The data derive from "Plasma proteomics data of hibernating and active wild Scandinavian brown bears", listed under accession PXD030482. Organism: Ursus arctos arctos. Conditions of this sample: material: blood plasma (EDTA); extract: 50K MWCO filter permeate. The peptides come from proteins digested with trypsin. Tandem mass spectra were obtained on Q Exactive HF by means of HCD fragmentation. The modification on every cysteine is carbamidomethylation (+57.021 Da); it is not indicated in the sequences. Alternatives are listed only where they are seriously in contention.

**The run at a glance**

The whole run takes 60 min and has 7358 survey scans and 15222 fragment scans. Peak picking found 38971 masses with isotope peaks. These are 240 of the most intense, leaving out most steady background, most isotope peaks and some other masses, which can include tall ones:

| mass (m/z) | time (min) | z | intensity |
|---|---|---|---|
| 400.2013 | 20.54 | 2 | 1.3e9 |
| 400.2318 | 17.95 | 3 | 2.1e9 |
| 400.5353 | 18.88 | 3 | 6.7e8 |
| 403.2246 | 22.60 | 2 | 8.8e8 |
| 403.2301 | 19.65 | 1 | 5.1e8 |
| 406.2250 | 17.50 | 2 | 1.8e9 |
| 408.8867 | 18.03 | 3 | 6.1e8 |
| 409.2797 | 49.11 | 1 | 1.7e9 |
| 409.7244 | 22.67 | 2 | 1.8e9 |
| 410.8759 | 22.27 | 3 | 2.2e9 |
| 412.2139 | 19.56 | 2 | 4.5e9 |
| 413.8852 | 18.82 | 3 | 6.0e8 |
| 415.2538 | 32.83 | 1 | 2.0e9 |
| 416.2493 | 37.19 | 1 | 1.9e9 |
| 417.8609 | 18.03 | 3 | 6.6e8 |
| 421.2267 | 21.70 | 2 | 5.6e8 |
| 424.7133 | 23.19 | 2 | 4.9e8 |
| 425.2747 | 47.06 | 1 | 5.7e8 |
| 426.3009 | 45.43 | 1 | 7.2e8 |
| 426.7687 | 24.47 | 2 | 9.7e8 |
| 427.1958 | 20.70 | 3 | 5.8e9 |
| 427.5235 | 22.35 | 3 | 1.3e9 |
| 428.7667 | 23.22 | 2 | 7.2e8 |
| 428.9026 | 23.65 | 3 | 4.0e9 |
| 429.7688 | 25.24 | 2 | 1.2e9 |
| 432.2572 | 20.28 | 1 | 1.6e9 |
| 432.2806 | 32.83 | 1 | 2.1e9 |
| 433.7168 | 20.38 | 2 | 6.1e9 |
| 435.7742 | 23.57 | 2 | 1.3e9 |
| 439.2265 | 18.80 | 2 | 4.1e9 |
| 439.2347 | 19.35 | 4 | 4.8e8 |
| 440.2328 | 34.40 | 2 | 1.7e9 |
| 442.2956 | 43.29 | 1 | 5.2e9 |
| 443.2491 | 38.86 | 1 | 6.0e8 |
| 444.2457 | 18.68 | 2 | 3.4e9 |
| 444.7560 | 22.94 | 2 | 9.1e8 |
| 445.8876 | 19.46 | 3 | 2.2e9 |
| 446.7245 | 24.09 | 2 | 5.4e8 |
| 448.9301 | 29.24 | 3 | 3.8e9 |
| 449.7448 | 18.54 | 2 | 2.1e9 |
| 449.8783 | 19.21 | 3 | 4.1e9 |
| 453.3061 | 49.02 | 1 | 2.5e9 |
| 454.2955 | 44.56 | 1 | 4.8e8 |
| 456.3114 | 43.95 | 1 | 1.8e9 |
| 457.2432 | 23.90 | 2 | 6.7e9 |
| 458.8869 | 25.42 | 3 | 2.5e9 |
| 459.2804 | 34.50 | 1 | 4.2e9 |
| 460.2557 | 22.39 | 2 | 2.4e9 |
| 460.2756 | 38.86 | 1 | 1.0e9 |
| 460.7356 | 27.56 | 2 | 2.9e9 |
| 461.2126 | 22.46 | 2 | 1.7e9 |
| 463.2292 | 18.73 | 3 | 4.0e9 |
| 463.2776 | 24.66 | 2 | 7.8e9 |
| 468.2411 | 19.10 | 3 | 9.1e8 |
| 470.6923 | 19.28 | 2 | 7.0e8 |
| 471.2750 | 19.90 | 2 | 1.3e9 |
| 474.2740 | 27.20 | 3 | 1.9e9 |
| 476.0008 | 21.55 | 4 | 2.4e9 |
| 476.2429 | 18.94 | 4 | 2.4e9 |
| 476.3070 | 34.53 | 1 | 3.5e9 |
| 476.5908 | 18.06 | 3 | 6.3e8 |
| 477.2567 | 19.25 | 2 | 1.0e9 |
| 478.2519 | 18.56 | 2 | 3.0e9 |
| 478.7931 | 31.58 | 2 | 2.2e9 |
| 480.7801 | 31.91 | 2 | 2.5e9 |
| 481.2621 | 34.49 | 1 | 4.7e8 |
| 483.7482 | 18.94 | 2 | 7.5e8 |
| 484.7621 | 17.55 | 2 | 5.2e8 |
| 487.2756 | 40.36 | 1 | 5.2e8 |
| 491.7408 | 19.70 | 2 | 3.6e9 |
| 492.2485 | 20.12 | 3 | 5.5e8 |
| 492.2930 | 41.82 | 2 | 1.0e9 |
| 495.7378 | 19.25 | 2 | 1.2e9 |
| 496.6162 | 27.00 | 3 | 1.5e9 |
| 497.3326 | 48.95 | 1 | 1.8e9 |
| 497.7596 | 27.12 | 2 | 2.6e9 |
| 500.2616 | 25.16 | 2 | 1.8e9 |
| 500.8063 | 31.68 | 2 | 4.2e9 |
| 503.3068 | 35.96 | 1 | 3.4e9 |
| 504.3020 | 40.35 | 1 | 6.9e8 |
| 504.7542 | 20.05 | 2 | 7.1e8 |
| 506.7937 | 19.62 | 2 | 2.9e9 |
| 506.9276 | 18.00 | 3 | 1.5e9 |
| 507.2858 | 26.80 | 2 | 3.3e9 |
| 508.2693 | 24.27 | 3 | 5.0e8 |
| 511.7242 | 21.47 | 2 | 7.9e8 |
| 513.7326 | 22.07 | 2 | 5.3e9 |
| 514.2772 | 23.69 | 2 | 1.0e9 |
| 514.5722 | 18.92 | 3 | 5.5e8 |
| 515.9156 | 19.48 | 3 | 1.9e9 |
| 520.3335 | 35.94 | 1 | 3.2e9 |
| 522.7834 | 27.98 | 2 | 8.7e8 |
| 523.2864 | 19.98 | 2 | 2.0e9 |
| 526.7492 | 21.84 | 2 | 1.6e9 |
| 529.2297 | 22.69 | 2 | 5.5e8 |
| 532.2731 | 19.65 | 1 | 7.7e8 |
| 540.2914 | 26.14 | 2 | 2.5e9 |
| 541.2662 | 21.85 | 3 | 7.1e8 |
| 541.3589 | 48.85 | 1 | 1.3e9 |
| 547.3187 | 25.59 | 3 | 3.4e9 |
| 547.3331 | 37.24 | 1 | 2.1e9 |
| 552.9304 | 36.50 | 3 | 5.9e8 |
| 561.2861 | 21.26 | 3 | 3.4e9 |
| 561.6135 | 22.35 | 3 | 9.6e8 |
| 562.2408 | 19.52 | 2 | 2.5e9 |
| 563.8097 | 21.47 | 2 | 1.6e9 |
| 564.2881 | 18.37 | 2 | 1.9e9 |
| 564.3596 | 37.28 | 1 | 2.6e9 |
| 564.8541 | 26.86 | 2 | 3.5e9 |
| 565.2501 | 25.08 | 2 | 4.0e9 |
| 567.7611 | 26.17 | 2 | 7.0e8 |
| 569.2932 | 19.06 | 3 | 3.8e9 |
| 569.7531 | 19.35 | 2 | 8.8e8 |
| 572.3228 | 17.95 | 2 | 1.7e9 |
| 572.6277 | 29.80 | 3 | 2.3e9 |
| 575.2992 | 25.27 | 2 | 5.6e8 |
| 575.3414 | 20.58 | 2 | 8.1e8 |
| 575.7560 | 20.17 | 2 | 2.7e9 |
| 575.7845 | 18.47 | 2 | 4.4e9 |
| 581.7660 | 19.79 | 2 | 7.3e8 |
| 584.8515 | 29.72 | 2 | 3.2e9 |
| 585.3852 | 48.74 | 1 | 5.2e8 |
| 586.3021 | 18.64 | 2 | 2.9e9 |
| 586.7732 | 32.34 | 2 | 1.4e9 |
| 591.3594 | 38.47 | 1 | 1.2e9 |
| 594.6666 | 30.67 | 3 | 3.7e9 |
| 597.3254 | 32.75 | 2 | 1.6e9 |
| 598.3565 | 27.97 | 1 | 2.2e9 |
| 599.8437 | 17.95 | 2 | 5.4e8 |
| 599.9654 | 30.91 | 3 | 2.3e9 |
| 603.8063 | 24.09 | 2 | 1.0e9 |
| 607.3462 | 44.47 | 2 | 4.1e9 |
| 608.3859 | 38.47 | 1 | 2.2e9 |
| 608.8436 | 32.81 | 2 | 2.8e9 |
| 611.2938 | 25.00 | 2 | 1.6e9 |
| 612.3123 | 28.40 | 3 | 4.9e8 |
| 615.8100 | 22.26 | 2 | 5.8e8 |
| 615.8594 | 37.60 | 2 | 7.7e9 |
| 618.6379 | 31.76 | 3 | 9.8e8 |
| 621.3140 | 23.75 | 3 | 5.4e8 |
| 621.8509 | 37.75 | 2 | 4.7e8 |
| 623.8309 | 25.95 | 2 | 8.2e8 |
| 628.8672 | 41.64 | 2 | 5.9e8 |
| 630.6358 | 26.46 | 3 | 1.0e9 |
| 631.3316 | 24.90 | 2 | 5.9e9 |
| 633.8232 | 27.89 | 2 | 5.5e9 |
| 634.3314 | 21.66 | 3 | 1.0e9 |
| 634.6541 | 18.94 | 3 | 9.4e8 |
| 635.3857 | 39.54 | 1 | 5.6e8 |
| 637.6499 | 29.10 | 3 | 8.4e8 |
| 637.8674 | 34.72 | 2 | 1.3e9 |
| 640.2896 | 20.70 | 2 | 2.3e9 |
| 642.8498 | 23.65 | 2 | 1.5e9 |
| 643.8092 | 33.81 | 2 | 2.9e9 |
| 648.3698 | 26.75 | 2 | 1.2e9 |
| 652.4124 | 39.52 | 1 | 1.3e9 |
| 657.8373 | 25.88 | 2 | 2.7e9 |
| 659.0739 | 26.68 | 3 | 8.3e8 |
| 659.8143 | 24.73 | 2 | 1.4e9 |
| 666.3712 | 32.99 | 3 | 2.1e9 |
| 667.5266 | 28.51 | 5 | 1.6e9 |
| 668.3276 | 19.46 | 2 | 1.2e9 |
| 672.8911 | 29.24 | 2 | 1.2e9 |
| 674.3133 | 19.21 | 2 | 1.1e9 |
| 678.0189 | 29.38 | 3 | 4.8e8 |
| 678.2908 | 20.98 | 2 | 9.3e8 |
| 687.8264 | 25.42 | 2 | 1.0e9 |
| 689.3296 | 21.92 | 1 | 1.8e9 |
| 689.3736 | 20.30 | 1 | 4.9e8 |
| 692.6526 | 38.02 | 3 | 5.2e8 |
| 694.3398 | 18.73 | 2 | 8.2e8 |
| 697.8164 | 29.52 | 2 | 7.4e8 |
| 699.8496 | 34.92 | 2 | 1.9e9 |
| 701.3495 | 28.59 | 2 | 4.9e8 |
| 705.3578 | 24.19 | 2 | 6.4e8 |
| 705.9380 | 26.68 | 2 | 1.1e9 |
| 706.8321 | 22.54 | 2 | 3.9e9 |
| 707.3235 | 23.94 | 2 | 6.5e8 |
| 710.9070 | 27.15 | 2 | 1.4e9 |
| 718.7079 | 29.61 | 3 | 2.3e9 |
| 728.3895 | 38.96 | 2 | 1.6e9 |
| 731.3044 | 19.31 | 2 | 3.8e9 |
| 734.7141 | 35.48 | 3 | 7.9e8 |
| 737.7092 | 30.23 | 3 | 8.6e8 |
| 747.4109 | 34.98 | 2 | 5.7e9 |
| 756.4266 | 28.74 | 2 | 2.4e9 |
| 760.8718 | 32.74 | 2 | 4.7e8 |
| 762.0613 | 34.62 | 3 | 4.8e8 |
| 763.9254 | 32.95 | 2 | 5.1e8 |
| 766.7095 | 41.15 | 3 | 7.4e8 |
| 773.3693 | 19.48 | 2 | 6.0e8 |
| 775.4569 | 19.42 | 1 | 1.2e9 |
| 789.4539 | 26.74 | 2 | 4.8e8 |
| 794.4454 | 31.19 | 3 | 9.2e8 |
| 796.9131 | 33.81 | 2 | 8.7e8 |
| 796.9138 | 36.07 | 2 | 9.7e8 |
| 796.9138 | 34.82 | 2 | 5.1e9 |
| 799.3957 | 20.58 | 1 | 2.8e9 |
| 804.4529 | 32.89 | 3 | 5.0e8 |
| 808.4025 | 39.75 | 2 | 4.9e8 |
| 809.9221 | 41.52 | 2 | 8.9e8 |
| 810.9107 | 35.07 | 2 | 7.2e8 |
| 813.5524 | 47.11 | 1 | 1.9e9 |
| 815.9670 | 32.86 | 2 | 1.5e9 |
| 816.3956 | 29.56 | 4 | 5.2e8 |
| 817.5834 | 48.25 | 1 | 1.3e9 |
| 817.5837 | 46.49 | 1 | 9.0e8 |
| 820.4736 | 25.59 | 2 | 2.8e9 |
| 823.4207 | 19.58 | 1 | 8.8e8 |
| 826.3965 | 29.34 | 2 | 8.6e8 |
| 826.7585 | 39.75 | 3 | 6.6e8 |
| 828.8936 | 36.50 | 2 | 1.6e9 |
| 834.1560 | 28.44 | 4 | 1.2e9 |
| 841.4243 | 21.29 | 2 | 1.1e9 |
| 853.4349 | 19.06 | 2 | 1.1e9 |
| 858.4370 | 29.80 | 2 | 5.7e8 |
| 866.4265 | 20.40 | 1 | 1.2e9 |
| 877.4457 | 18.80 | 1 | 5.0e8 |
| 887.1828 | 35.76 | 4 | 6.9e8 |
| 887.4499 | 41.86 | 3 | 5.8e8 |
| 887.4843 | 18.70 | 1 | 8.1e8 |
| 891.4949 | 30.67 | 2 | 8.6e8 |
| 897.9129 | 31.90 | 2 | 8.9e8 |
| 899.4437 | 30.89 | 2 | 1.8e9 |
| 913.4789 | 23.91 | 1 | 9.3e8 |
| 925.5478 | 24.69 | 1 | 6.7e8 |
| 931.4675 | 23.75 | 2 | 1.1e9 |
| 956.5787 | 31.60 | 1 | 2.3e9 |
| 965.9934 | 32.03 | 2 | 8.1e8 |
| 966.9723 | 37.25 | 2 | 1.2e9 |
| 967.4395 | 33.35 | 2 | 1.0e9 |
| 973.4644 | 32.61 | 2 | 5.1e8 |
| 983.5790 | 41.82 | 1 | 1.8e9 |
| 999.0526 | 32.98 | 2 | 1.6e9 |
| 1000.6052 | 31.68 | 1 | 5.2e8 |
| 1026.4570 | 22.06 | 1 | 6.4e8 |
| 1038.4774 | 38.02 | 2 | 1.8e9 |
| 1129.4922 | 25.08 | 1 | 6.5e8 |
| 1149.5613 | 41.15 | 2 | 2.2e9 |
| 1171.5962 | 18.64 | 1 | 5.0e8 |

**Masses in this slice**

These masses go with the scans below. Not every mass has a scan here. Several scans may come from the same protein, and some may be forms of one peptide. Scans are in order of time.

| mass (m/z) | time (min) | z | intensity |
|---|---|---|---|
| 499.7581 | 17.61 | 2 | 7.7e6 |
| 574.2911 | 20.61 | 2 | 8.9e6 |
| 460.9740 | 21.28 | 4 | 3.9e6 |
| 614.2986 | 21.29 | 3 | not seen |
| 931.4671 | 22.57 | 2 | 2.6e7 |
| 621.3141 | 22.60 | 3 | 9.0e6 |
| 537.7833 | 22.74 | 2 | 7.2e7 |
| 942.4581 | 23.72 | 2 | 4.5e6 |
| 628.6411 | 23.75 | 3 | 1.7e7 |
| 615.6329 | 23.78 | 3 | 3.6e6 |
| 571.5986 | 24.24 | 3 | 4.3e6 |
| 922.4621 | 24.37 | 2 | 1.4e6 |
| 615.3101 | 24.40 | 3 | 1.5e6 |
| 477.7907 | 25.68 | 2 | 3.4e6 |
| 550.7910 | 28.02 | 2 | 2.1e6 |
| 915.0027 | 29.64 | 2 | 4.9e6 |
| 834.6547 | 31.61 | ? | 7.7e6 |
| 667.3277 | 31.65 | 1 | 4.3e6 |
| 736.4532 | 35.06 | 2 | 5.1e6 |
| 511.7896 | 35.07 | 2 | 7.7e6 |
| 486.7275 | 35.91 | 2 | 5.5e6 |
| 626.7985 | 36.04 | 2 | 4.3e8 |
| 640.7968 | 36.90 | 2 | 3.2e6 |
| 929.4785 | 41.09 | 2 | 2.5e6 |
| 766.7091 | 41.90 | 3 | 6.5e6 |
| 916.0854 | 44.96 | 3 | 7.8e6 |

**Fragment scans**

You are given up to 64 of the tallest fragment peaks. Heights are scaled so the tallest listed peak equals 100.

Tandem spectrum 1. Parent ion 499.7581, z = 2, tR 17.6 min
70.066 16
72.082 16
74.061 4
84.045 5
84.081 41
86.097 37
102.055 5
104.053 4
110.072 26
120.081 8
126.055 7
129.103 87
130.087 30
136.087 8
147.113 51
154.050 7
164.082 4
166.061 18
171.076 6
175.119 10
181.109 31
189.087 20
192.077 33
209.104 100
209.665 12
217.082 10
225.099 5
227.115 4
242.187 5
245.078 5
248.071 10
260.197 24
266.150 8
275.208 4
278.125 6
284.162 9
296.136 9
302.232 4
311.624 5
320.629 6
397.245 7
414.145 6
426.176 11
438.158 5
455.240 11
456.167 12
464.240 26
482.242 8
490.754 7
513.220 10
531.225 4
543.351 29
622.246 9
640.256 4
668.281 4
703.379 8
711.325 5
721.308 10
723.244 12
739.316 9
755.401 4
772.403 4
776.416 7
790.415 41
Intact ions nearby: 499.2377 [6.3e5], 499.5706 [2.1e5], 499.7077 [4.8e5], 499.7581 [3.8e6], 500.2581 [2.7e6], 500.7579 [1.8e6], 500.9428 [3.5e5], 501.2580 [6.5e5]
Ranked matches:
  AHSCPSVLK, 99%
Source protein: Vitamin K-dependent protein S (PROS1, A0A384D6Q6, Ursus maritimus)
Annotation: [(209.104, "b2"), (129.103, "y1-H2O"), (147.113, "y1"), (84.081, "K-NH3 immonium"), (790.415, "y7"), (86.097, "L/I immonium"), (181.109, "a2"), (130.087, "y1-NH3"), (543.351, "y5"), (110.072, "H immonium"), (464.240, "y8 2+"), (260.197, "y2"), (72.082, "V immonium"), (70.066, "P immonium"), (456.167, "b4"), (455.240, "y8-H2O 2+"), (248.071, "internal SC"), (721.308, "b7-H2O"), (296.136, "b3"), (284.162, "internal PSV"), (739.316, "b7"), (622.246, "b6-H2O"), (266.150, "internal PSV-H2O"), (703.379, "y6"), (490.754, "prec-H2O 2+"), (397.245, "internal PSVL"), (278.125, "b3-H2O"), (320.629, "b6 2+"), (711.325, "a7"), (311.624, "b6-H2O 2+"), (438.158, "b4-H2O"), (242.187, "y2-H2O"), (225.099, "internal HS"), (772.403, "y7-H2O"), (640.256, "b6")]

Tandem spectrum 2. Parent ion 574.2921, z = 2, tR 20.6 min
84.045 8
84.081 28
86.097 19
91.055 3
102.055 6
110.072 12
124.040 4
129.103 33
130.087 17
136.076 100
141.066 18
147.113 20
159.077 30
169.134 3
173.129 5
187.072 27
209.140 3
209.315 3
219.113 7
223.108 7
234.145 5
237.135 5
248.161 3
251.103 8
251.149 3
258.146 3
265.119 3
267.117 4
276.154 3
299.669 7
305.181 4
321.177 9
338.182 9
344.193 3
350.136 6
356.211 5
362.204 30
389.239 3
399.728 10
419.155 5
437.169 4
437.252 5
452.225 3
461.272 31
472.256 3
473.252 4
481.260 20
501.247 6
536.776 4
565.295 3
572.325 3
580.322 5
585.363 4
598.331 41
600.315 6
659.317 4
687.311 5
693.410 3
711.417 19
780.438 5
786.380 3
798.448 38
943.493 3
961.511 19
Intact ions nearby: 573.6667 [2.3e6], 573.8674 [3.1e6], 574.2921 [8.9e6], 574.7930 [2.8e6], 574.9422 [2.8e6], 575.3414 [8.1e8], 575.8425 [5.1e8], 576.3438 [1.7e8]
Ranked matches:
  GEYSLHVGGTK, 99%
Source protein: Pentraxin family member (APCS, A0A452RBJ4, Ursus americanus)
Annotation: [(136.076, "Y immonium"), (598.331, "y6"), (798.448, "y8"), (129.103, "y1-H2O"), (461.272, "y5"), (159.077, "a2"), (362.204, "y4"), (84.081, "K-NH3 immonium"), (187.072, "b2"), (147.113, "y1"), (481.260, "y9 2+"), (86.097, "L/I immonium"), (961.511, "y9"), (711.417, "y7"), (130.087, "y1-NH3"), (110.072, "H immonium"), (399.728, "y8 2+"), (338.182, "internal SLH"), (84.045, "E-H2O immonium"), (251.103, "internal YS"), (223.108, "internal YS-CO"), (299.669, "y6 2+"), (350.136, "b3"), (102.055, "E immonium"), (501.247, "internal YSLH"), (356.211, "y7 2+"), (419.155, "b4-H2O"), (580.322, "y6-H2O"), (780.438, "y8-H2O"), (237.135, "internal HV"), (437.252, "internal SLHV"), (687.311, "b6"), (437.169, "b4"), (536.776, "y10-H2O 2+"), (305.181, "y3"), (659.317, "a6"), (472.256, "y9-H2O 2+"), (251.149, "internal LH"), (248.161, "y2"), (943.493, "y9-H2O"), (344.193, "y4-H2O"), (786.380, "b7"), (209.140, "internal HV-CO"), (693.410, "y7-H2O")]

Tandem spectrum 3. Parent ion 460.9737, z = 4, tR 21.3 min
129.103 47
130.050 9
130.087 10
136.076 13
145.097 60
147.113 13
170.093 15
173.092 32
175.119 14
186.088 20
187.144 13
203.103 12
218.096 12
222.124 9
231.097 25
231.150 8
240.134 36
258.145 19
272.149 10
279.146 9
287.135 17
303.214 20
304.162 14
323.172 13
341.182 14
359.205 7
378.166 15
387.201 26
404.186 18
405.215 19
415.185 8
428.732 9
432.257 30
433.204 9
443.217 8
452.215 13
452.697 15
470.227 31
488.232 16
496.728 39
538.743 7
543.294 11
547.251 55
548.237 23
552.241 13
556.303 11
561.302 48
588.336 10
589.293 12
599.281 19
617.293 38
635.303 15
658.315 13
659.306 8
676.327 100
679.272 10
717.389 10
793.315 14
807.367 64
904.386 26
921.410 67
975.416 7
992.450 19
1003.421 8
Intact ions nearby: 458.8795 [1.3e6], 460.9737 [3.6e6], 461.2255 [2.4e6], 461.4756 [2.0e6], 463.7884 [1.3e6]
Ranked matches:
  EKTEFLTANMDEERK, 99%
Source protein: Complement factor I (CFI, A0A384BZQ7, Ursus maritimus)
Annotation: [(676.327, "y5"), (921.410, "y7"), (807.367, "y6"), (145.097, "internal TA-CO"), (547.251, "y9 2+"), (561.302, "y4"), (129.103, "y1-H2O"), (496.728, "y8 2+"), (617.293, "b5-H2O"), (240.134, "b2-H2O"), (173.092, "internal TA"), (470.227, "b4-H2O"), (432.257, "y3"), (904.386, "y7-NH3"), (231.097, "internal TE"), (186.088, "internal AN"), (303.214, "y2"), (992.450, "y8"), (258.145, "b2"), (404.186, "y6 2+"), (287.135, "internal TAN"), (488.232, "b4"), (635.303, "b5"), (378.166, "internal TEF"), (452.697, "y7-NH3 2+"), (341.182, "b3-H2O"), (658.315, "y5-H2O"), (147.113, "y1"), (203.103, "internal TE-CO"), (543.294, "y4-H2O"), (272.149, "y4-H2O 2+"), (130.087, "y1-NH3"), (659.306, "y5-NH3"), (975.416, "y8-NH3"), (538.743, "y9-NH3 2+")]

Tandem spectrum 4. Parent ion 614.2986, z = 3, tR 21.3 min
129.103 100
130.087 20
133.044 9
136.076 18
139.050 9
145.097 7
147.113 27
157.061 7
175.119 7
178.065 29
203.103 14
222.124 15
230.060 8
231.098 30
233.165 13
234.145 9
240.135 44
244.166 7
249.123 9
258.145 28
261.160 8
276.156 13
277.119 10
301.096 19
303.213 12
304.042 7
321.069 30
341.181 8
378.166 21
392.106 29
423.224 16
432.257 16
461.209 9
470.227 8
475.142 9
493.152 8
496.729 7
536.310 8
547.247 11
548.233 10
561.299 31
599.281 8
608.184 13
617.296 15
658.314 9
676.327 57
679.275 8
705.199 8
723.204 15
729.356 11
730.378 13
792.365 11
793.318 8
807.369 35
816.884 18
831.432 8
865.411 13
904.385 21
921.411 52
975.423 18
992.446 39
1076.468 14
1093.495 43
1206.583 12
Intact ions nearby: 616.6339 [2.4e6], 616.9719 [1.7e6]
The same neutral mass as scan 3, in a different charge state and at about the same time. Recurring here: that scan's y3, y4, y5, y6, y7, y8, y8 2+ and y9 2+.
Ranked matches:
  EKTEFLTANMDEERK, 99%
Source protein: Complement factor I (CFI, A0A384BZQ7, Ursus maritimus)
Annotation: [(129.103, "y1-H2O"), (676.327, "y5"), (921.411, "y7"), (240.135, "b2-H2O"), (1093.495, "y9"), (992.446, "y8"), (807.369, "y6"), (561.299, "y4"), (231.098, "internal TE"), (258.145, "b2"), (147.113, "y1"), (378.166, "internal TEF"), (904.385, "y7-NH3"), (130.087, "y1-NH3"), (975.423, "y8-NH3"), (432.257, "y3"), (617.296, "b5-H2O"), (203.103, "internal TE-CO"), (1076.468, "y9-NH3"), (233.165, "internal FL-CO"), (730.378, "b6-H2O"), (303.213, "y2"), (1206.583, "y10"), (792.365, "y13 2+"), (547.247, "y9 2+"), (277.119, "internal EF"), (249.123, "internal EF-CO"), (658.314, "y5-H2O"), (461.209, "y7 2+"), (261.160, "internal FL"), (831.432, "b7-H2O"), (470.227, "b4-H2O"), (341.181, "b3-H2O"), (496.729, "y8 2+")]

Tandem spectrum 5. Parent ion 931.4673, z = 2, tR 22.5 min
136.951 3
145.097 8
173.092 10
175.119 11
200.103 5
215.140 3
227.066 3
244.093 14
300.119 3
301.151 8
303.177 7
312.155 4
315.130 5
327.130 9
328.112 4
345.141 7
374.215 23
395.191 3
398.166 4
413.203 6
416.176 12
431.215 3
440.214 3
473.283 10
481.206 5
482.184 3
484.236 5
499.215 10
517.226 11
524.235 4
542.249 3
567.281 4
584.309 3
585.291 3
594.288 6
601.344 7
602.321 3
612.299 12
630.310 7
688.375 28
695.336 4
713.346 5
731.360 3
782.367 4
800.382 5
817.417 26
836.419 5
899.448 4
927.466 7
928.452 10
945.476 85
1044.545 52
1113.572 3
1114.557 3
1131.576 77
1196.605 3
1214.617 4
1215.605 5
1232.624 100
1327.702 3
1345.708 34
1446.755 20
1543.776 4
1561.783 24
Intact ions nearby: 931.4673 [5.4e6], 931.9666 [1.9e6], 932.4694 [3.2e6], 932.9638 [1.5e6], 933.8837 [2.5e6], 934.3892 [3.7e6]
Ranked matches:
  TAQDTLTSVQESQVAQR, 99%
Source protein: Apolipoprotein C-III (APOC3, A0A452S109, Ursus americanus)
Annotation: [(1232.624, "y11"), (945.476, "y8"), (1131.576, "y10"), (1044.545, "y9"), (1345.708, "y12"), (688.375, "y6"), (817.417, "y7"), (1561.783, "y14"), (374.215, "y3"), (1446.755, "y13"), (244.093, "internal QD"), (416.176, "b4"), (612.299, "b6-H2O"), (517.226, "b5"), (175.119, "y1"), (499.215, "b5-H2O"), (473.283, "y4"), (928.452, "y8-NH3"), (173.092, "b2"), (327.130, "internal QDT-H2O"), (145.097, "a2"), (301.151, "b3"), (345.141, "internal QDT"), (927.466, "y8-H2O"), (303.177, "y2"), (601.344, "y5"), (630.310, "b6"), (1215.605, "y11-NH3"), (315.130, "internal AQD"), (800.382, "b8-H2O"), (200.103, "internal AQ"), (836.419, "y15-H2O 2+"), (713.346, "b7-H2O"), (1214.617, "y11-H2O"), (398.166, "b4-H2O"), (899.448, "b9-H2O"), (1543.776, "y14-H2O"), (431.215, "internal DTLT"), (215.140, "internal TL"), (1114.557, "y10-NH3"), (731.360, "b7"), (1327.702, "y12-H2O"), (1113.572, "y10-H2O")]

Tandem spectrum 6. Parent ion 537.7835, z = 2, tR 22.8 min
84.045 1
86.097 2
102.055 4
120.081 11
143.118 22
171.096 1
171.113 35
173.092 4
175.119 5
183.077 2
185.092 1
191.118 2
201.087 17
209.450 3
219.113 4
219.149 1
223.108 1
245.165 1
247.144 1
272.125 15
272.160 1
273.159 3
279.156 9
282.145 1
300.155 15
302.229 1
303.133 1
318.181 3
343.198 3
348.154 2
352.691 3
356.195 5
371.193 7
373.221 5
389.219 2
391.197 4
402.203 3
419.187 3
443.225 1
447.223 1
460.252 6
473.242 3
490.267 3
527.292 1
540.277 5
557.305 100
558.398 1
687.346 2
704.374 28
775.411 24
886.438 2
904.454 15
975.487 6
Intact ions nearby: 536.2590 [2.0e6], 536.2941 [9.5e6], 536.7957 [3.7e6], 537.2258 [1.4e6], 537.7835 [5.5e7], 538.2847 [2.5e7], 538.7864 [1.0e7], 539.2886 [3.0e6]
Ranked matches:
  VAEAFPSPTR, 99%
Source protein: Pentraxin family member (APCS, A0A452RBJ4, Ursus americanus)
Annotation: [(557.305, "y5"), (171.113, "b2"), (704.374, "y6"), (775.411, "y7"), (143.118, "a2"), (201.087, "internal AE"), (272.125, "internal AEA"), (904.454, "y8"), (300.155, "b3"), (120.081, "F immonium"), (279.156, "y5 2+"), (371.193, "b4"), (975.487, "y9"), (460.252, "y4"), (373.221, "y3"), (356.195, "y3-NH3"), (540.277, "y5-NH3"), (175.119, "y1"), (173.092, "internal AE-CO"), (219.113, "internal AF"), (102.055, "E immonium"), (352.691, "y6 2+"), (343.198, "a4"), (348.154, "internal EAF"), (191.118, "internal AF-CO"), (886.438, "y8-H2O"), (183.077, "internal AE-H2O"), (687.346, "y6-NH3"), (185.092, "internal PS"), (272.160, "a3"), (282.145, "b3-H2O"), (443.225, "y4-NH3"), (84.045, "E-H2O immonium")]

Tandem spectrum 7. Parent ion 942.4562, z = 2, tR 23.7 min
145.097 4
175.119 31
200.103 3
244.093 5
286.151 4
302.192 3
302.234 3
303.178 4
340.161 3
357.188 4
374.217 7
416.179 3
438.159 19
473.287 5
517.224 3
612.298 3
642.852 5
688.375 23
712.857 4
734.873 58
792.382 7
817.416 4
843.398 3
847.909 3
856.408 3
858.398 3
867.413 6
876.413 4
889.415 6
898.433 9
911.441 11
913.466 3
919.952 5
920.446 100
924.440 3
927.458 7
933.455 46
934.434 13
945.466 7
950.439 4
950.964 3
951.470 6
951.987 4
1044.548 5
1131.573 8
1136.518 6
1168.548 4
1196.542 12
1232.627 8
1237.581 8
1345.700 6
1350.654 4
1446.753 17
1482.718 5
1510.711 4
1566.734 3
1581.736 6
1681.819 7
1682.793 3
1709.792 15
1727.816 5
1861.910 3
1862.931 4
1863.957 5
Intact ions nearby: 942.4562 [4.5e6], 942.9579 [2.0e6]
Compared with scan 5, this peptide measures about 21.98 Da heavier. Recurring here: that scan's y6, y7, y8, y9, y10, y11, y12 and y13. Shifted by that mass: that scan's b4 to 438.159.
Ranked matches:
  TAQDTLTSVQESQVAQR and a sodium ion in place of a proton (+21.982 Da), position not fixed by the fragments, 90%
Source protein: Apolipoprotein C-III (APOC3, A0A452S109, Ursus americanus)
Annotation: [(933.455, "prec-H2O 2+"), (175.119, "y1"), (688.375, "y6"), (438.159, "b4"), (1446.753, "y13"), (1709.792, "b16"), (1196.542, "b11"), (1131.573, "y10"), (1232.627, "y11"), (792.382, "y14 2+"), (945.466, "y8"), (374.217, "y3"), (927.458, "y8-H2O"), (1581.736, "b15"), (1345.700, "y12"), (1044.548, "y9"), (473.287, "y4"), (817.416, "y7"), (286.151, "y2-NH3"), (1510.711, "b14"), (145.097, "a2"), (357.188, "y3-NH3"), (1168.548, "a11"), (303.178, "y2"), (200.103, "internal AQ"), (1566.734, "y14-NH3"), (856.408, "y15 2+"), (847.909, "y15-NH3 2+")]

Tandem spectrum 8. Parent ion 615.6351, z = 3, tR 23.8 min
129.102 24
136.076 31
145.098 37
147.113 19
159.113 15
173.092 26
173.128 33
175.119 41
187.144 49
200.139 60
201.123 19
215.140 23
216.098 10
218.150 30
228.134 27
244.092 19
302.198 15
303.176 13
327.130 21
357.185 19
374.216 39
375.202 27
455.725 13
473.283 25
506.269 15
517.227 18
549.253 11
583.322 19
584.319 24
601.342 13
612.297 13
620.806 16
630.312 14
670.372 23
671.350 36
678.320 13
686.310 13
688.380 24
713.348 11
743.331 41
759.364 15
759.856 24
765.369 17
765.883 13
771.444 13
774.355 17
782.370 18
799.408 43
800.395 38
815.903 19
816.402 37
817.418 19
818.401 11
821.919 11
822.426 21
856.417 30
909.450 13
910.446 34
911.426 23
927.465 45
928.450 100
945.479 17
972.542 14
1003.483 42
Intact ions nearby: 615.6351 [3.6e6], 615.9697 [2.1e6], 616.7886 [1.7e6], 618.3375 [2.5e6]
Ranked matches: not identified

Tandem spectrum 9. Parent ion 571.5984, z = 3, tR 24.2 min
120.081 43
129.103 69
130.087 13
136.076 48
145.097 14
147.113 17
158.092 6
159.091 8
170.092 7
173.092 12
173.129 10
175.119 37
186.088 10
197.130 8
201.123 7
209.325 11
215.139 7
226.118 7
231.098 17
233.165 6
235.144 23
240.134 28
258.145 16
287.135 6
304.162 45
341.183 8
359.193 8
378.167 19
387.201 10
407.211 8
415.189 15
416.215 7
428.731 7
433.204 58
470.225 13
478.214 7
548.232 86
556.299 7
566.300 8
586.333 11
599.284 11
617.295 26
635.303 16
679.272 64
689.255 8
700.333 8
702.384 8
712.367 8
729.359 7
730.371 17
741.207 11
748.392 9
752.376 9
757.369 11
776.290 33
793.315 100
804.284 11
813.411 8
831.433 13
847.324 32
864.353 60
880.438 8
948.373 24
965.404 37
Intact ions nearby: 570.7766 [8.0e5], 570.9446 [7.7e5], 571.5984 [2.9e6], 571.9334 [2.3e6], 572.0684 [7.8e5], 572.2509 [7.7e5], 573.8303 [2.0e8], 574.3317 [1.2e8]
Against scan 3, this peptide measures about 128.09 Da lighter. Shared peaks include that scan's b2 and b5. Shifted by that mass: scan 3's y2 to 175.119 (y1 here), y3 to 304.162 (y2 here), y4 to 433.204 (y3 here), y5 to 548.232 (y4 here), y6 to 679.272 (y5 here).
Ranked matches:
  EKTEFLTANMDEER, 99%
Source protein: Complement factor I (CFI, A0A384BZQ7, Ursus maritimus)
Annotation: [(793.315, "y6"), (548.232, "y4"), (679.272, "y5"), (864.353, "y7"), (433.204, "y3"), (304.162, "y2"), (120.081, "F immonium"), (175.119, "y1"), (965.404, "y8"), (776.290, "y6-NH3"), (847.324, "y7-NH3"), (240.134, "b2-H2O"), (617.295, "b5-H2O"), (948.373, "y8-NH3"), (378.167, "internal TEF"), (730.371, "b6-H2O"), (231.098, "internal TE"), (258.145, "b2"), (635.303, "b5"), (145.097, "internal TA-CO"), (831.433, "b7-H2O"), (470.225, "b4-H2O"), (173.092, "internal TA"), (186.088, "internal AN"), (748.392, "b6"), (359.193, "b3"), (341.183, "b3-H2O"), (197.130, "internal LT-H2O"), (416.215, "b7-H2O 2+"), (215.139, "internal LT"), (158.092, "y1-NH3"), (287.135, "y2-NH3")]

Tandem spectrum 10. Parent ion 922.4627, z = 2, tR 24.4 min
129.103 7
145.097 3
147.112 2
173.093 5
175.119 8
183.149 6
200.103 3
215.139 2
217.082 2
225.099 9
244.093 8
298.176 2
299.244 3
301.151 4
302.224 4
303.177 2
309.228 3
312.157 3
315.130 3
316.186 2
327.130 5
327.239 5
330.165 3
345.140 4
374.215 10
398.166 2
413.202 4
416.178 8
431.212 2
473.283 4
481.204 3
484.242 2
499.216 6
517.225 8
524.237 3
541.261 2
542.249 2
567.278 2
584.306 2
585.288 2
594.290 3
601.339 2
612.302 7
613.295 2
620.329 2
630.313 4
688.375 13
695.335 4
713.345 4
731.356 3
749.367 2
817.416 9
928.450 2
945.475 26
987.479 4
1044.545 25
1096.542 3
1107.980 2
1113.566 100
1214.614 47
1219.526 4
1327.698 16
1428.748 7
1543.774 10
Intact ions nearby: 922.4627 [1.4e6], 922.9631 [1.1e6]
Against scan 5, this peptide measures about 18.01 Da lighter. The peaks in common include scan 5's y2, y3, y4, y5, y6, y7, y8 and y9. Shifted by that mass: scan 5's y10 to 1113.566, y11 to 1214.614, y12 to 1327.698, y13 to 1428.748, y14 to 1543.774.
Ranked matches:
  TAQDTLTS[Dehydrated]VQESQVAQR, 90%
Source protein: Apolipoprotein C-III (APOC3, A0A452S109, Ursus americanus)
Annotation: [(1113.566, "y10"), (1214.614, "y11"), (945.475, "y8"), (1044.545, "y9"), (1327.698, "y12"), (688.375, "y6"), (1543.774, "y14"), (374.215, "y3"), (817.416, "y7"), (416.178, "b4"), (175.119, "y1"), (517.225, "b5"), (244.093, "internal QD"), (1428.748, "y13"), (612.302, "b6-H2O"), (499.216, "b5-H2O"), (327.130, "internal QDT-H2O"), (173.093, "b2"), (301.151, "b3"), (630.313, "b6"), (345.140, "internal QDT"), (713.345, "b7-H2O"), (473.283, "y4"), (315.130, "internal AQD"), (145.097, "a2"), (731.356, "b7"), (200.103, "internal AQ"), (330.165, "internal DTL"), (312.157, "internal DTL-H2O"), (1096.542, "y10-NH3"), (928.450, "y8-NH3"), (215.139, "internal TL"), (303.177, "y2"), (431.212, "internal DTLT"), (298.176, "internal TLT-H2O"), (398.166, "b4-H2O"), (217.082, "internal DT"), (316.186, "internal TLT"), (601.339, "y5")]

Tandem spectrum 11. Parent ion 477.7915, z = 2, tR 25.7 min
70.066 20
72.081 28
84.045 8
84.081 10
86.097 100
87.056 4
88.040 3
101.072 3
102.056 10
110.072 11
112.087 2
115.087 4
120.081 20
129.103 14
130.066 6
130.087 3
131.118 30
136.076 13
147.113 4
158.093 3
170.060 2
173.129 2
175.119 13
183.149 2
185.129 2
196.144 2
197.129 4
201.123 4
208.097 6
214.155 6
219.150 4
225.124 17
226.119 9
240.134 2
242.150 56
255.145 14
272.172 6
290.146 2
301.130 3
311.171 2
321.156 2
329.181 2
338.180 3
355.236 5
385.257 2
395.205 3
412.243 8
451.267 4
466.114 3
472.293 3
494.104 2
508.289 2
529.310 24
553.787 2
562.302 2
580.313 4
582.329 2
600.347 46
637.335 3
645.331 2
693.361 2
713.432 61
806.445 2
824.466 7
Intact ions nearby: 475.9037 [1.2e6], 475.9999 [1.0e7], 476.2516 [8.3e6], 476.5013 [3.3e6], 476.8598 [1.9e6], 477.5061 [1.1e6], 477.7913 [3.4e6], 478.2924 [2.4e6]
Ranked matches:
  LQIAGSLPR, 99%
Source protein: LRRCT domain-containing protein (A0A452QF24, Ursus americanus)
Annotation: [(86.097, "L/I immonium"), (713.432, "y7"), (242.150, "b2"), (600.347, "y6"), (529.310, "y5"), (70.066, "P immonium"), (225.124, "b2-NH3"), (255.145, "y2-NH3"), (175.119, "y1"), (412.243, "y8-H2O 2+"), (84.045, "Q-NH3 immonium"), (824.466, "y8-NH3"), (214.155, "a2"), (272.172, "y2"), (355.236, "b3"), (201.123, "internal SL"), (472.293, "y4"), (101.072, "Q immonium"), (158.093, "y1-NH3"), (385.257, "y3"), (112.087, "R-NH3 immonium"), (329.181, "internal IAGS"), (173.129, "internal SL-CO"), (185.129, "internal IA")]

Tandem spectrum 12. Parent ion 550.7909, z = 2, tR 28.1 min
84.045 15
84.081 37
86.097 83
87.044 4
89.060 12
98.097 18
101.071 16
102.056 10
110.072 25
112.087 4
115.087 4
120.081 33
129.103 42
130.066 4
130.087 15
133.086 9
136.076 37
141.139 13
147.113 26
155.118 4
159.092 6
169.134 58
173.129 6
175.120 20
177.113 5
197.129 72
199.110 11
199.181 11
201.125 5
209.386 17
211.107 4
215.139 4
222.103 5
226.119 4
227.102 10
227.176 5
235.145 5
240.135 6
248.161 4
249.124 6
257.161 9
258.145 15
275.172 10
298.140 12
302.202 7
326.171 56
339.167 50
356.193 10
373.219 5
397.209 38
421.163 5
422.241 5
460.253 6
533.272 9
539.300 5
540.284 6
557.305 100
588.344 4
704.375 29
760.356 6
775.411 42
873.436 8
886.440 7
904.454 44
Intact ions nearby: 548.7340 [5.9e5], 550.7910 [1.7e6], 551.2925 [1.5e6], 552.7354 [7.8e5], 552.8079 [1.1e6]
Against scan 6, this peptide measures about 26.01 Da heavier. Recurring here: scan 6's y1, y3, y4, y5, y6, y7 and y8. Moved by the same mass: scan 6's b2 to 197.129, b3 to 326.171, b4 to 397.209.
Ranked matches:
  [Delta:H(2)C(2)]-VAEAFPSPTR, 90%
Source protein: Pentraxin family member (APCS, A0A452RBJ4, Ursus americanus)
Annotation: [(557.305, "y5"), (197.129, "b2"), (169.134, "a2"), (326.171, "b3"), (904.454, "y8"), (775.411, "y7"), (397.209, "b4"), (120.081, "F immonium"), (704.375, "y6"), (175.120, "y1"), (98.097, "a1"), (84.045, "E-H2O immonium"), (199.110, "internal PT"), (102.056, "E immonium"), (356.193, "y3-NH3"), (886.440, "y8-H2O"), (460.253, "y4"), (540.284, "y5-NH3"), (373.219, "y3"), (112.087, "R-NH3 immonium")]

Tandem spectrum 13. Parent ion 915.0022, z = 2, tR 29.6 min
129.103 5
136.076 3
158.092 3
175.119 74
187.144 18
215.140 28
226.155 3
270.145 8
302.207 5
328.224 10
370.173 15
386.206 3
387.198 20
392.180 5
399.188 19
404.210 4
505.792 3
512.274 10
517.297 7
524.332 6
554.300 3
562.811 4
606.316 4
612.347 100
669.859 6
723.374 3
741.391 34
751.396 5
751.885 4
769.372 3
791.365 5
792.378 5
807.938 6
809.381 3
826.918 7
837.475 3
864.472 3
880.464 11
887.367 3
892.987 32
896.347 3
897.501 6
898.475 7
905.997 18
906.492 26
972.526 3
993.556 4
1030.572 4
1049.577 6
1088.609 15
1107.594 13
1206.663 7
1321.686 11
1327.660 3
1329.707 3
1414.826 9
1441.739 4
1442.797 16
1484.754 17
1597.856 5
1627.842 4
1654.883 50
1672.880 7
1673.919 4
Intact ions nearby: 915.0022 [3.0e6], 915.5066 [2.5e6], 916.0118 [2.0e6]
Ranked matches:
  TLIYDVNLRPSGIPDR, 75%
  none of these, 25%
Annotation: [(612.347, "y11 2+"), (175.119, "y1"), (1654.883, "b15"), (741.391, "y7"), (215.140, "b2"), (906.492, "prec-NH3 2+"), (387.198, "y3"), (187.144, "a2"), (905.997, "prec-H2O 2+"), (1484.754, "y13-NH3"), (1442.797, "b13"), (1088.609, "b9"), (370.173, "y3-NH3"), (1107.594, "y10-NH3"), (880.464, "y8-NH3"), (1321.686, "y12-NH3"), (328.224, "b3"), (1206.663, "y11-NH3"), (897.501, "y8"), (669.859, "y12 2+"), (807.938, "y14 2+"), (392.180, "internal IYD"), (751.396, "y13 2+"), (1597.856, "y14-NH3"), (562.811, "y10 2+"), (993.556, "y9-NH3"), (606.316, "b5"), (136.076, "Y immonium"), (723.374, "y7-H2O"), (505.792, "y9 2+"), (158.092, "y1-NH3"), (864.472, "y15 2+"), (554.300, "y10-NH3 2+"), (1329.707, "b12")]

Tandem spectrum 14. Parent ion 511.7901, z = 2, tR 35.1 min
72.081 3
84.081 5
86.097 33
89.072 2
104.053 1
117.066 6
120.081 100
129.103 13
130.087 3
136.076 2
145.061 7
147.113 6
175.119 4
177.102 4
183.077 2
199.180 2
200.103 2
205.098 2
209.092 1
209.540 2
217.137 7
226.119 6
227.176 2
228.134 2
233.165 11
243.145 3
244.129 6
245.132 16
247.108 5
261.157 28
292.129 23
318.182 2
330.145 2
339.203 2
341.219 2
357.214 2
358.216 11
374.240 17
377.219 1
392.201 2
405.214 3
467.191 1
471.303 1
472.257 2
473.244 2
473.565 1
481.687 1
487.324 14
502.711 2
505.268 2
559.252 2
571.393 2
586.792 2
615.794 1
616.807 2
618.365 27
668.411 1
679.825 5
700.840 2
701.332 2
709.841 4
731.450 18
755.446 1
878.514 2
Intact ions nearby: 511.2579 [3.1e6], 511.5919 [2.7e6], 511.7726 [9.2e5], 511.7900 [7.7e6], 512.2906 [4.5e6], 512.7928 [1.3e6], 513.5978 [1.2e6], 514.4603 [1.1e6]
Ranked matches:
  SGFLMLLNK, 99%
Source protein: Vitamin K-dependent protein S (PROS1, A0A384D6Q6, Ursus maritimus)
Annotation: [(120.081, "F immonium"), (86.097, "L/I immonium"), (261.157, "y2"), (618.365, "y5"), (292.129, "b3"), (731.450, "y6"), (374.240, "y3"), (245.132, "internal LM"), (487.324, "y4"), (129.103, "y1-H2O"), (358.216, "internal LML"), (145.061, "b2"), (217.137, "internal LM-CO"), (147.113, "y1"), (244.129, "y2-NH3"), (117.066, "a2"), (84.081, "K-NH3 immonium"), (177.102, "internal GF-CO"), (130.087, "y1-NH3"), (405.214, "b4"), (243.145, "y2-H2O"), (357.214, "y3-NH3"), (392.201, "internal FLM"), (228.134, "internal LN"), (227.176, "internal LL"), (199.180, "internal LL-CO"), (341.219, "internal LLN"), (205.098, "internal GF"), (878.514, "y7"), (472.257, "internal MLLN"), (318.182, "internal GFL"), (377.219, "a4"), (104.053, "M immonium"), (471.303, "internal LMLL")]

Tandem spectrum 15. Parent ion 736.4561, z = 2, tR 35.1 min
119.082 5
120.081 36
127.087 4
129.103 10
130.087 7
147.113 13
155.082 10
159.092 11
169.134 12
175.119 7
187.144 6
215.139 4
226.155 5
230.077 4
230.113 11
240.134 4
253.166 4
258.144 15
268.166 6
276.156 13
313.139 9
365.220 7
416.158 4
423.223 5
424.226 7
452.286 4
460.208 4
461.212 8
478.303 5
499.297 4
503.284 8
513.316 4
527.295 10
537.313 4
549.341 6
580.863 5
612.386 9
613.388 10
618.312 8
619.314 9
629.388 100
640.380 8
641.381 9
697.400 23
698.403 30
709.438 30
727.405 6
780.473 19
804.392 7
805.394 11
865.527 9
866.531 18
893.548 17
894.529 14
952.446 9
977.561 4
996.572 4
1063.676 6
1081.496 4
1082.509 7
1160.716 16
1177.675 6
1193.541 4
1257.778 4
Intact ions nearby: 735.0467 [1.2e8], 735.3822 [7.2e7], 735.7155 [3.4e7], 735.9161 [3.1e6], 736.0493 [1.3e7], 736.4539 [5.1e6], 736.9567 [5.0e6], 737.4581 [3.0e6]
Ranked matches:
  TLPPGLLAPVPQLR, 99%
Source protein: LRRCT domain-containing protein (A0A452QF24, Ursus americanus)
Annotation: [(629.388, "y12 2+"), (709.438, "y6"), (780.473, "y7"), (1160.716, "y11"), (612.386, "y5"), (175.119, "y1"), (365.220, "internal LPPG"), (187.144, "a2"), (549.341, "internal PPGLLA"), (268.166, "internal PGL"), (580.863, "y11 2+"), (478.303, "internal PPGLL"), (452.286, "internal PGLLA"), (1257.778, "y12"), (215.139, "b2"), (513.316, "y4")]

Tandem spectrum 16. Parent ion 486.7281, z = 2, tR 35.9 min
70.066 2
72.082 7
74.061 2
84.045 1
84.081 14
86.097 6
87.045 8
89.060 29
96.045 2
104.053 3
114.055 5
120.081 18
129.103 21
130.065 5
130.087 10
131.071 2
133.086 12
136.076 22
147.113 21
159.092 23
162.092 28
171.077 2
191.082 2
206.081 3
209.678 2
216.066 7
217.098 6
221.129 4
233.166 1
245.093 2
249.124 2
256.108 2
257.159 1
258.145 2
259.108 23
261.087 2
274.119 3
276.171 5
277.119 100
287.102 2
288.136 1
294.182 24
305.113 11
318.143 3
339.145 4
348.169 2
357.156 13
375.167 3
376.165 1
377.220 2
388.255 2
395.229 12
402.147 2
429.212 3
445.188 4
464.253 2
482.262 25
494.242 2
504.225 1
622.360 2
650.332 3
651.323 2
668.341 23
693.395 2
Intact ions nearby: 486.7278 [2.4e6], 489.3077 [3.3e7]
Ranked matches:
  [Delta:H(2)C(2)]-DYWSTFK, 85%
  none of these, 15%
Source protein: Apolipoprotein C-III (APOC3, A0A452S109, Ursus americanus)
Annotation: [(277.119, "a2"), (482.262, "y4"), (294.182, "y2"), (159.092, "W immonium"), (668.341, "y5"), (136.076, "Y immonium"), (129.103, "y1-H2O"), (147.113, "y1"), (120.081, "F immonium"), (84.081, "K-NH3 immonium"), (357.156, "internal WST-H2O"), (395.229, "y3"), (305.113, "b2"), (130.087, "y1-NH3"), (114.055, "a1"), (276.171, "y2-H2O"), (221.129, "internal TF-CO"), (375.167, "internal WST"), (274.119, "internal WS"), (650.332, "y5-H2O"), (464.253, "y4-H2O"), (256.108, "internal WS-H2O"), (377.220, "y3-H2O"), (287.102, "b2-H2O"), (249.124, "internal TF"), (74.061, "T immonium")]

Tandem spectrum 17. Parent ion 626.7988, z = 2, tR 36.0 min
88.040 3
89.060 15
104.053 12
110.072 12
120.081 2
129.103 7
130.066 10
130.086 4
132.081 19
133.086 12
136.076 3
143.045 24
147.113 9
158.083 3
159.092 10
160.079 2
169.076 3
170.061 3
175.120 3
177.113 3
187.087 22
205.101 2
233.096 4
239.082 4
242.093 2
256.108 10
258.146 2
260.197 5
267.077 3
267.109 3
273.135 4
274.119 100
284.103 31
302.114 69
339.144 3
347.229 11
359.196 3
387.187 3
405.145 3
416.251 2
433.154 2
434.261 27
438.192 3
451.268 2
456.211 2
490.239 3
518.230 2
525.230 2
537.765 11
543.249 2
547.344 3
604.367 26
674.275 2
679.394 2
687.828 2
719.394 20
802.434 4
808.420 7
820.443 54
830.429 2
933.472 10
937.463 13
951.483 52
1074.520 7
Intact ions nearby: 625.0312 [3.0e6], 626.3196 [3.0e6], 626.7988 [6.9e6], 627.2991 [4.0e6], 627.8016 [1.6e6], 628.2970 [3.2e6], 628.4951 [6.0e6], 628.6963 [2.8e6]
Ranked matches:
  DWMTDGISSLK, 99%
Source protein: Apolipoprotein C-III (APOC3, A0A452S109, Ursus americanus)
Annotation: [(274.119, "a2"), (302.114, "b2"), (820.443, "y8"), (951.483, "y9"), (284.103, "b2-H2O"), (434.261, "y4"), (604.367, "y6"), (719.394, "y7"), (104.053, "M immonium"), (347.229, "y3"), (933.472, "y9-H2O"), (159.092, "W immonium"), (147.113, "y1"), (129.103, "y1-H2O"), (260.197, "y2"), (130.086, "y1-NH3"), (802.434, "y8-H2O"), (233.096, "internal MT"), (405.145, "internal MTDG"), (387.187, "internal TDGI"), (547.344, "y5"), (88.040, "a1"), (433.154, "b3"), (416.251, "y4-H2O"), (205.101, "internal MT-CO"), (258.146, "internal GIS")]

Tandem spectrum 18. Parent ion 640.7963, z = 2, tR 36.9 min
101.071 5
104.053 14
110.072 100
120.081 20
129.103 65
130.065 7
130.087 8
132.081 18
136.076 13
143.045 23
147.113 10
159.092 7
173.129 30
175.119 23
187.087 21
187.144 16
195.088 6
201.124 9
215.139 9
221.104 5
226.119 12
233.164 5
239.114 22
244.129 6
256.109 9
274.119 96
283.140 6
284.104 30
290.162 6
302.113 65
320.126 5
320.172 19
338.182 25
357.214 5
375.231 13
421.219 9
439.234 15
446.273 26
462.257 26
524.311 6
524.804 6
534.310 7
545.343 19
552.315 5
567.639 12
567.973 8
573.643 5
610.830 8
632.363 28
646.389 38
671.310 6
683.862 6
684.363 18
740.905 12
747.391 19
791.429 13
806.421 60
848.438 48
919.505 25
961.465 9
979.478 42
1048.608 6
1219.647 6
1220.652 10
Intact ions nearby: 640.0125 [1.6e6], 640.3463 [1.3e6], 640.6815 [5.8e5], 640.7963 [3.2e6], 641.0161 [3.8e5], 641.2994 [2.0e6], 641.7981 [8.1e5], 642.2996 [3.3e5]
Against scan 17, this peptide measures about 27.99 Da heavier. Shared peaks include that scan's b2 and y1. Shifted by that mass: scan 17's y4 to 462.257, y6 to 632.363, y7 to 747.391, y8 to 848.438, y9 to 979.478.
Ranked matches:
  DWMTDGISS[Formyl]LK, 85%
  none of these, 15%
Source protein: Apolipoprotein C-III (APOC3, A0A452S109, Ursus americanus)
Annotation: [(274.119, "a2"), (302.113, "b2"), (129.103, "y1-H2O"), (848.438, "y8"), (979.478, "y9"), (284.104, "b2-H2O"), (632.363, "y6"), (462.257, "y4"), (747.391, "y7"), (104.053, "M immonium"), (147.113, "y1"), (961.465, "y9-H2O"), (130.087, "y1-NH3"), (159.092, "W immonium"), (357.214, "y3-H2O")]

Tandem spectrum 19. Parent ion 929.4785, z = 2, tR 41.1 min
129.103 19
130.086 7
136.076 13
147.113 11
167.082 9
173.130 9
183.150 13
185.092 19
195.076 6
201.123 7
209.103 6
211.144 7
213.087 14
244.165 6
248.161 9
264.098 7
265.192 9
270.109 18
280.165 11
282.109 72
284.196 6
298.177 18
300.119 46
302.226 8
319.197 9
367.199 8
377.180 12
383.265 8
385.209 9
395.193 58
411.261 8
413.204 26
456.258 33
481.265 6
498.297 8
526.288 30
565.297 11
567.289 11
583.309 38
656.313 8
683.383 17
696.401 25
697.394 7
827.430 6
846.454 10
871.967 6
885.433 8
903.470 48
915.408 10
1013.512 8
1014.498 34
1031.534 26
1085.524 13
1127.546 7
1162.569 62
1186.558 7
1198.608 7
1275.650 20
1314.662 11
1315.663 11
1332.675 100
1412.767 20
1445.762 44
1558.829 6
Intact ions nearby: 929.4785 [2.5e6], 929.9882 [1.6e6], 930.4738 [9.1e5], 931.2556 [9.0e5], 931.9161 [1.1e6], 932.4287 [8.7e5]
Ranked matches:
  DPSLLGLMQGYVQHATK, 99%
Source protein: Apolipoprotein C-III (APOC3, A0A452S109, Ursus americanus)
Annotation: [(1332.675, "y12"), (282.109, "b3-H2O"), (1162.569, "y10"), (395.193, "b4-H2O"), (903.470, "y8"), (300.119, "b3"), (1445.762, "y13"), (583.309, "b6"), (1014.498, "y9-NH3"), (456.258, "y4"), (526.288, "b5"), (1031.534, "y9"), (413.204, "b4"), (1275.650, "y11"), (129.103, "y1-H2O"), (185.092, "a2"), (298.177, "internal PSL"), (683.383, "y6"), (213.087, "b2"), (136.076, "Y immonium"), (1315.663, "y12-H2O isotope"), (147.113, "y1"), (280.165, "internal PSL-H2O"), (567.289, "y5-NH3"), (1314.662, "y12-H2O"), (565.297, "b6-H2O"), (846.454, "y7"), (173.130, "internal SL-CO"), (319.197, "y3"), (248.161, "y2"), (385.209, "a4"), (411.261, "internal PSLL"), (498.297, "a5"), (1013.512, "y9-H2O"), (201.123, "internal SL"), (130.086, "y1-NH3"), (195.076, "b2-H2O"), (209.103, "internal HA"), (827.430, "b8"), (871.967, "y16 2+"), (284.196, "internal LLG")]

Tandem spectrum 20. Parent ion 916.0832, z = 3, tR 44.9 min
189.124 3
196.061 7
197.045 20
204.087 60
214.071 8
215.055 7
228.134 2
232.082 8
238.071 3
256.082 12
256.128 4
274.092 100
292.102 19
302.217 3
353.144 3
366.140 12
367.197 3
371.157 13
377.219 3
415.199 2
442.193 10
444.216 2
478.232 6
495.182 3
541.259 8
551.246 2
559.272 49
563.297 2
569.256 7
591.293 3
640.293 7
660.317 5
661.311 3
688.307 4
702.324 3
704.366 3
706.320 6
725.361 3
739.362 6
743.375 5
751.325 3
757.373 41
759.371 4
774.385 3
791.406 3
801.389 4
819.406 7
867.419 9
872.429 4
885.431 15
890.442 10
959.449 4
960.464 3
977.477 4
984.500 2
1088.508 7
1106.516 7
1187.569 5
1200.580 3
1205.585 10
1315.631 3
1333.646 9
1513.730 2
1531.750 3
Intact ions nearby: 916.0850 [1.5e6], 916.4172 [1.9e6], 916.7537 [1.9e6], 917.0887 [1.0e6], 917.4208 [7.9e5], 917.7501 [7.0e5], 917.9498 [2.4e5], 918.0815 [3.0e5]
Ranked matches: no reliable match

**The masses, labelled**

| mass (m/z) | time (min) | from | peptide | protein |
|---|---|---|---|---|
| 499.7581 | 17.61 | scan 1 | AHSCPSVLK | PROS1 |
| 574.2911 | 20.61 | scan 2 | GEYSLHVGGTK | APCS |
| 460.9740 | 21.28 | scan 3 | EKTEFLTANMDEERK | CFI |
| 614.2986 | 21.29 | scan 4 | EKTEFLTANMDEERK | CFI |
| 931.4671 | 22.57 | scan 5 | TAQDTLTSVQESQVAQR | APOC3 |
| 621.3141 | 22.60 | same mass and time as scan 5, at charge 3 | TAQDTLTSVQESQVAQR | APOC3 |
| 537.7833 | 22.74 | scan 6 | VAEAFPSPTR | APCS |
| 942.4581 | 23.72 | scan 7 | TAQDTLTSVQESQVAQR and a sodium ion in place of a proton (+21.982 Da), position not fixed by the fragments | APOC3 |
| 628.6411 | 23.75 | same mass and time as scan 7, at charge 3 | TAQDTLTSVQESQVAQR, carrying a sodium ion in place of a proton (+21.982 Da) at an undetermined site | APOC3 |
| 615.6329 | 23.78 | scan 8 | unassigned | - |
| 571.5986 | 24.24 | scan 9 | EKTEFLTANMDEER | CFI |
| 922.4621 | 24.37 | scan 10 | TAQDTLTS[Dehydrated]VQESQVAQR | APOC3 |
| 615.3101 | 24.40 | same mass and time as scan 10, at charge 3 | TAQDTLTS[Dehydrated]VQESQVAQR | APOC3 |
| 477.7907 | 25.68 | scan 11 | LQIAGSLPR | LRRCT domain-containing protein (A0A452QF24) |
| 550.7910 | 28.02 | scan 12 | [Delta:H(2)C(2)]-VAEAFPSPTR | APCS |
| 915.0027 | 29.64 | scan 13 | TLIYDVNLRPSGIPDR (uncertain) | - |
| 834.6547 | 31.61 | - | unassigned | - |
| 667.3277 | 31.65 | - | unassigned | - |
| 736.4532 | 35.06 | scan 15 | TLPPGLLAPVPQLR | LRRCT domain-containing protein (A0A452QF24) |
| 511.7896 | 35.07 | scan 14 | SGFLMLLNK | PROS1 |
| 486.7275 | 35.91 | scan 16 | [Delta:H(2)C(2)]-DYWSTFK | APOC3 |
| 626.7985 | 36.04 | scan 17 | DWMTDGISSLK | APOC3 |
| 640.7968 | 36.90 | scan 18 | DWMTDGISS[Formyl]LK | APOC3 |
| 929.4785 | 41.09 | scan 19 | DPSLLGLMQGYVQHATK | APOC3 |
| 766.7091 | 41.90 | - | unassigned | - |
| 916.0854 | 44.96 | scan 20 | unassigned | - |

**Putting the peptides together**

- Scans 1 and 14: 2 peptides of Vitamin K-dependent protein S (PROS1, A0A384D6Q6, Ursus maritimus). These scans cover residues 344-352 and 818-826 of its 831 residues.
- Scans 2, 6 and 12: 2 peptides of Pentraxin family member (APCS, A0A452RBJ4, Ursus americanus). These scans cover residues 88-98 and 103-112 of its 224 residues.
- Scans 3, 4 and 9: 2 peptides of Complement factor I (CFI, A0A384BZQ7, Ursus maritimus). These scans cover residues 355-369 of its 635 residues.
- Scans 5, 7, 10, 16, 17, 18 and 19: 4 peptides of Apolipoprotein C-III (APOC3, A0A452S109, Ursus americanus). These scans cover residues 25-58 and 61-78 of its 100 residues.
- Scans 11 and 15: 2 peptides of LRRCT domain-containing protein (A0A452QF24, Ursus americanus). These scans cover residues 86-94 and 154-167 of its 390 residues.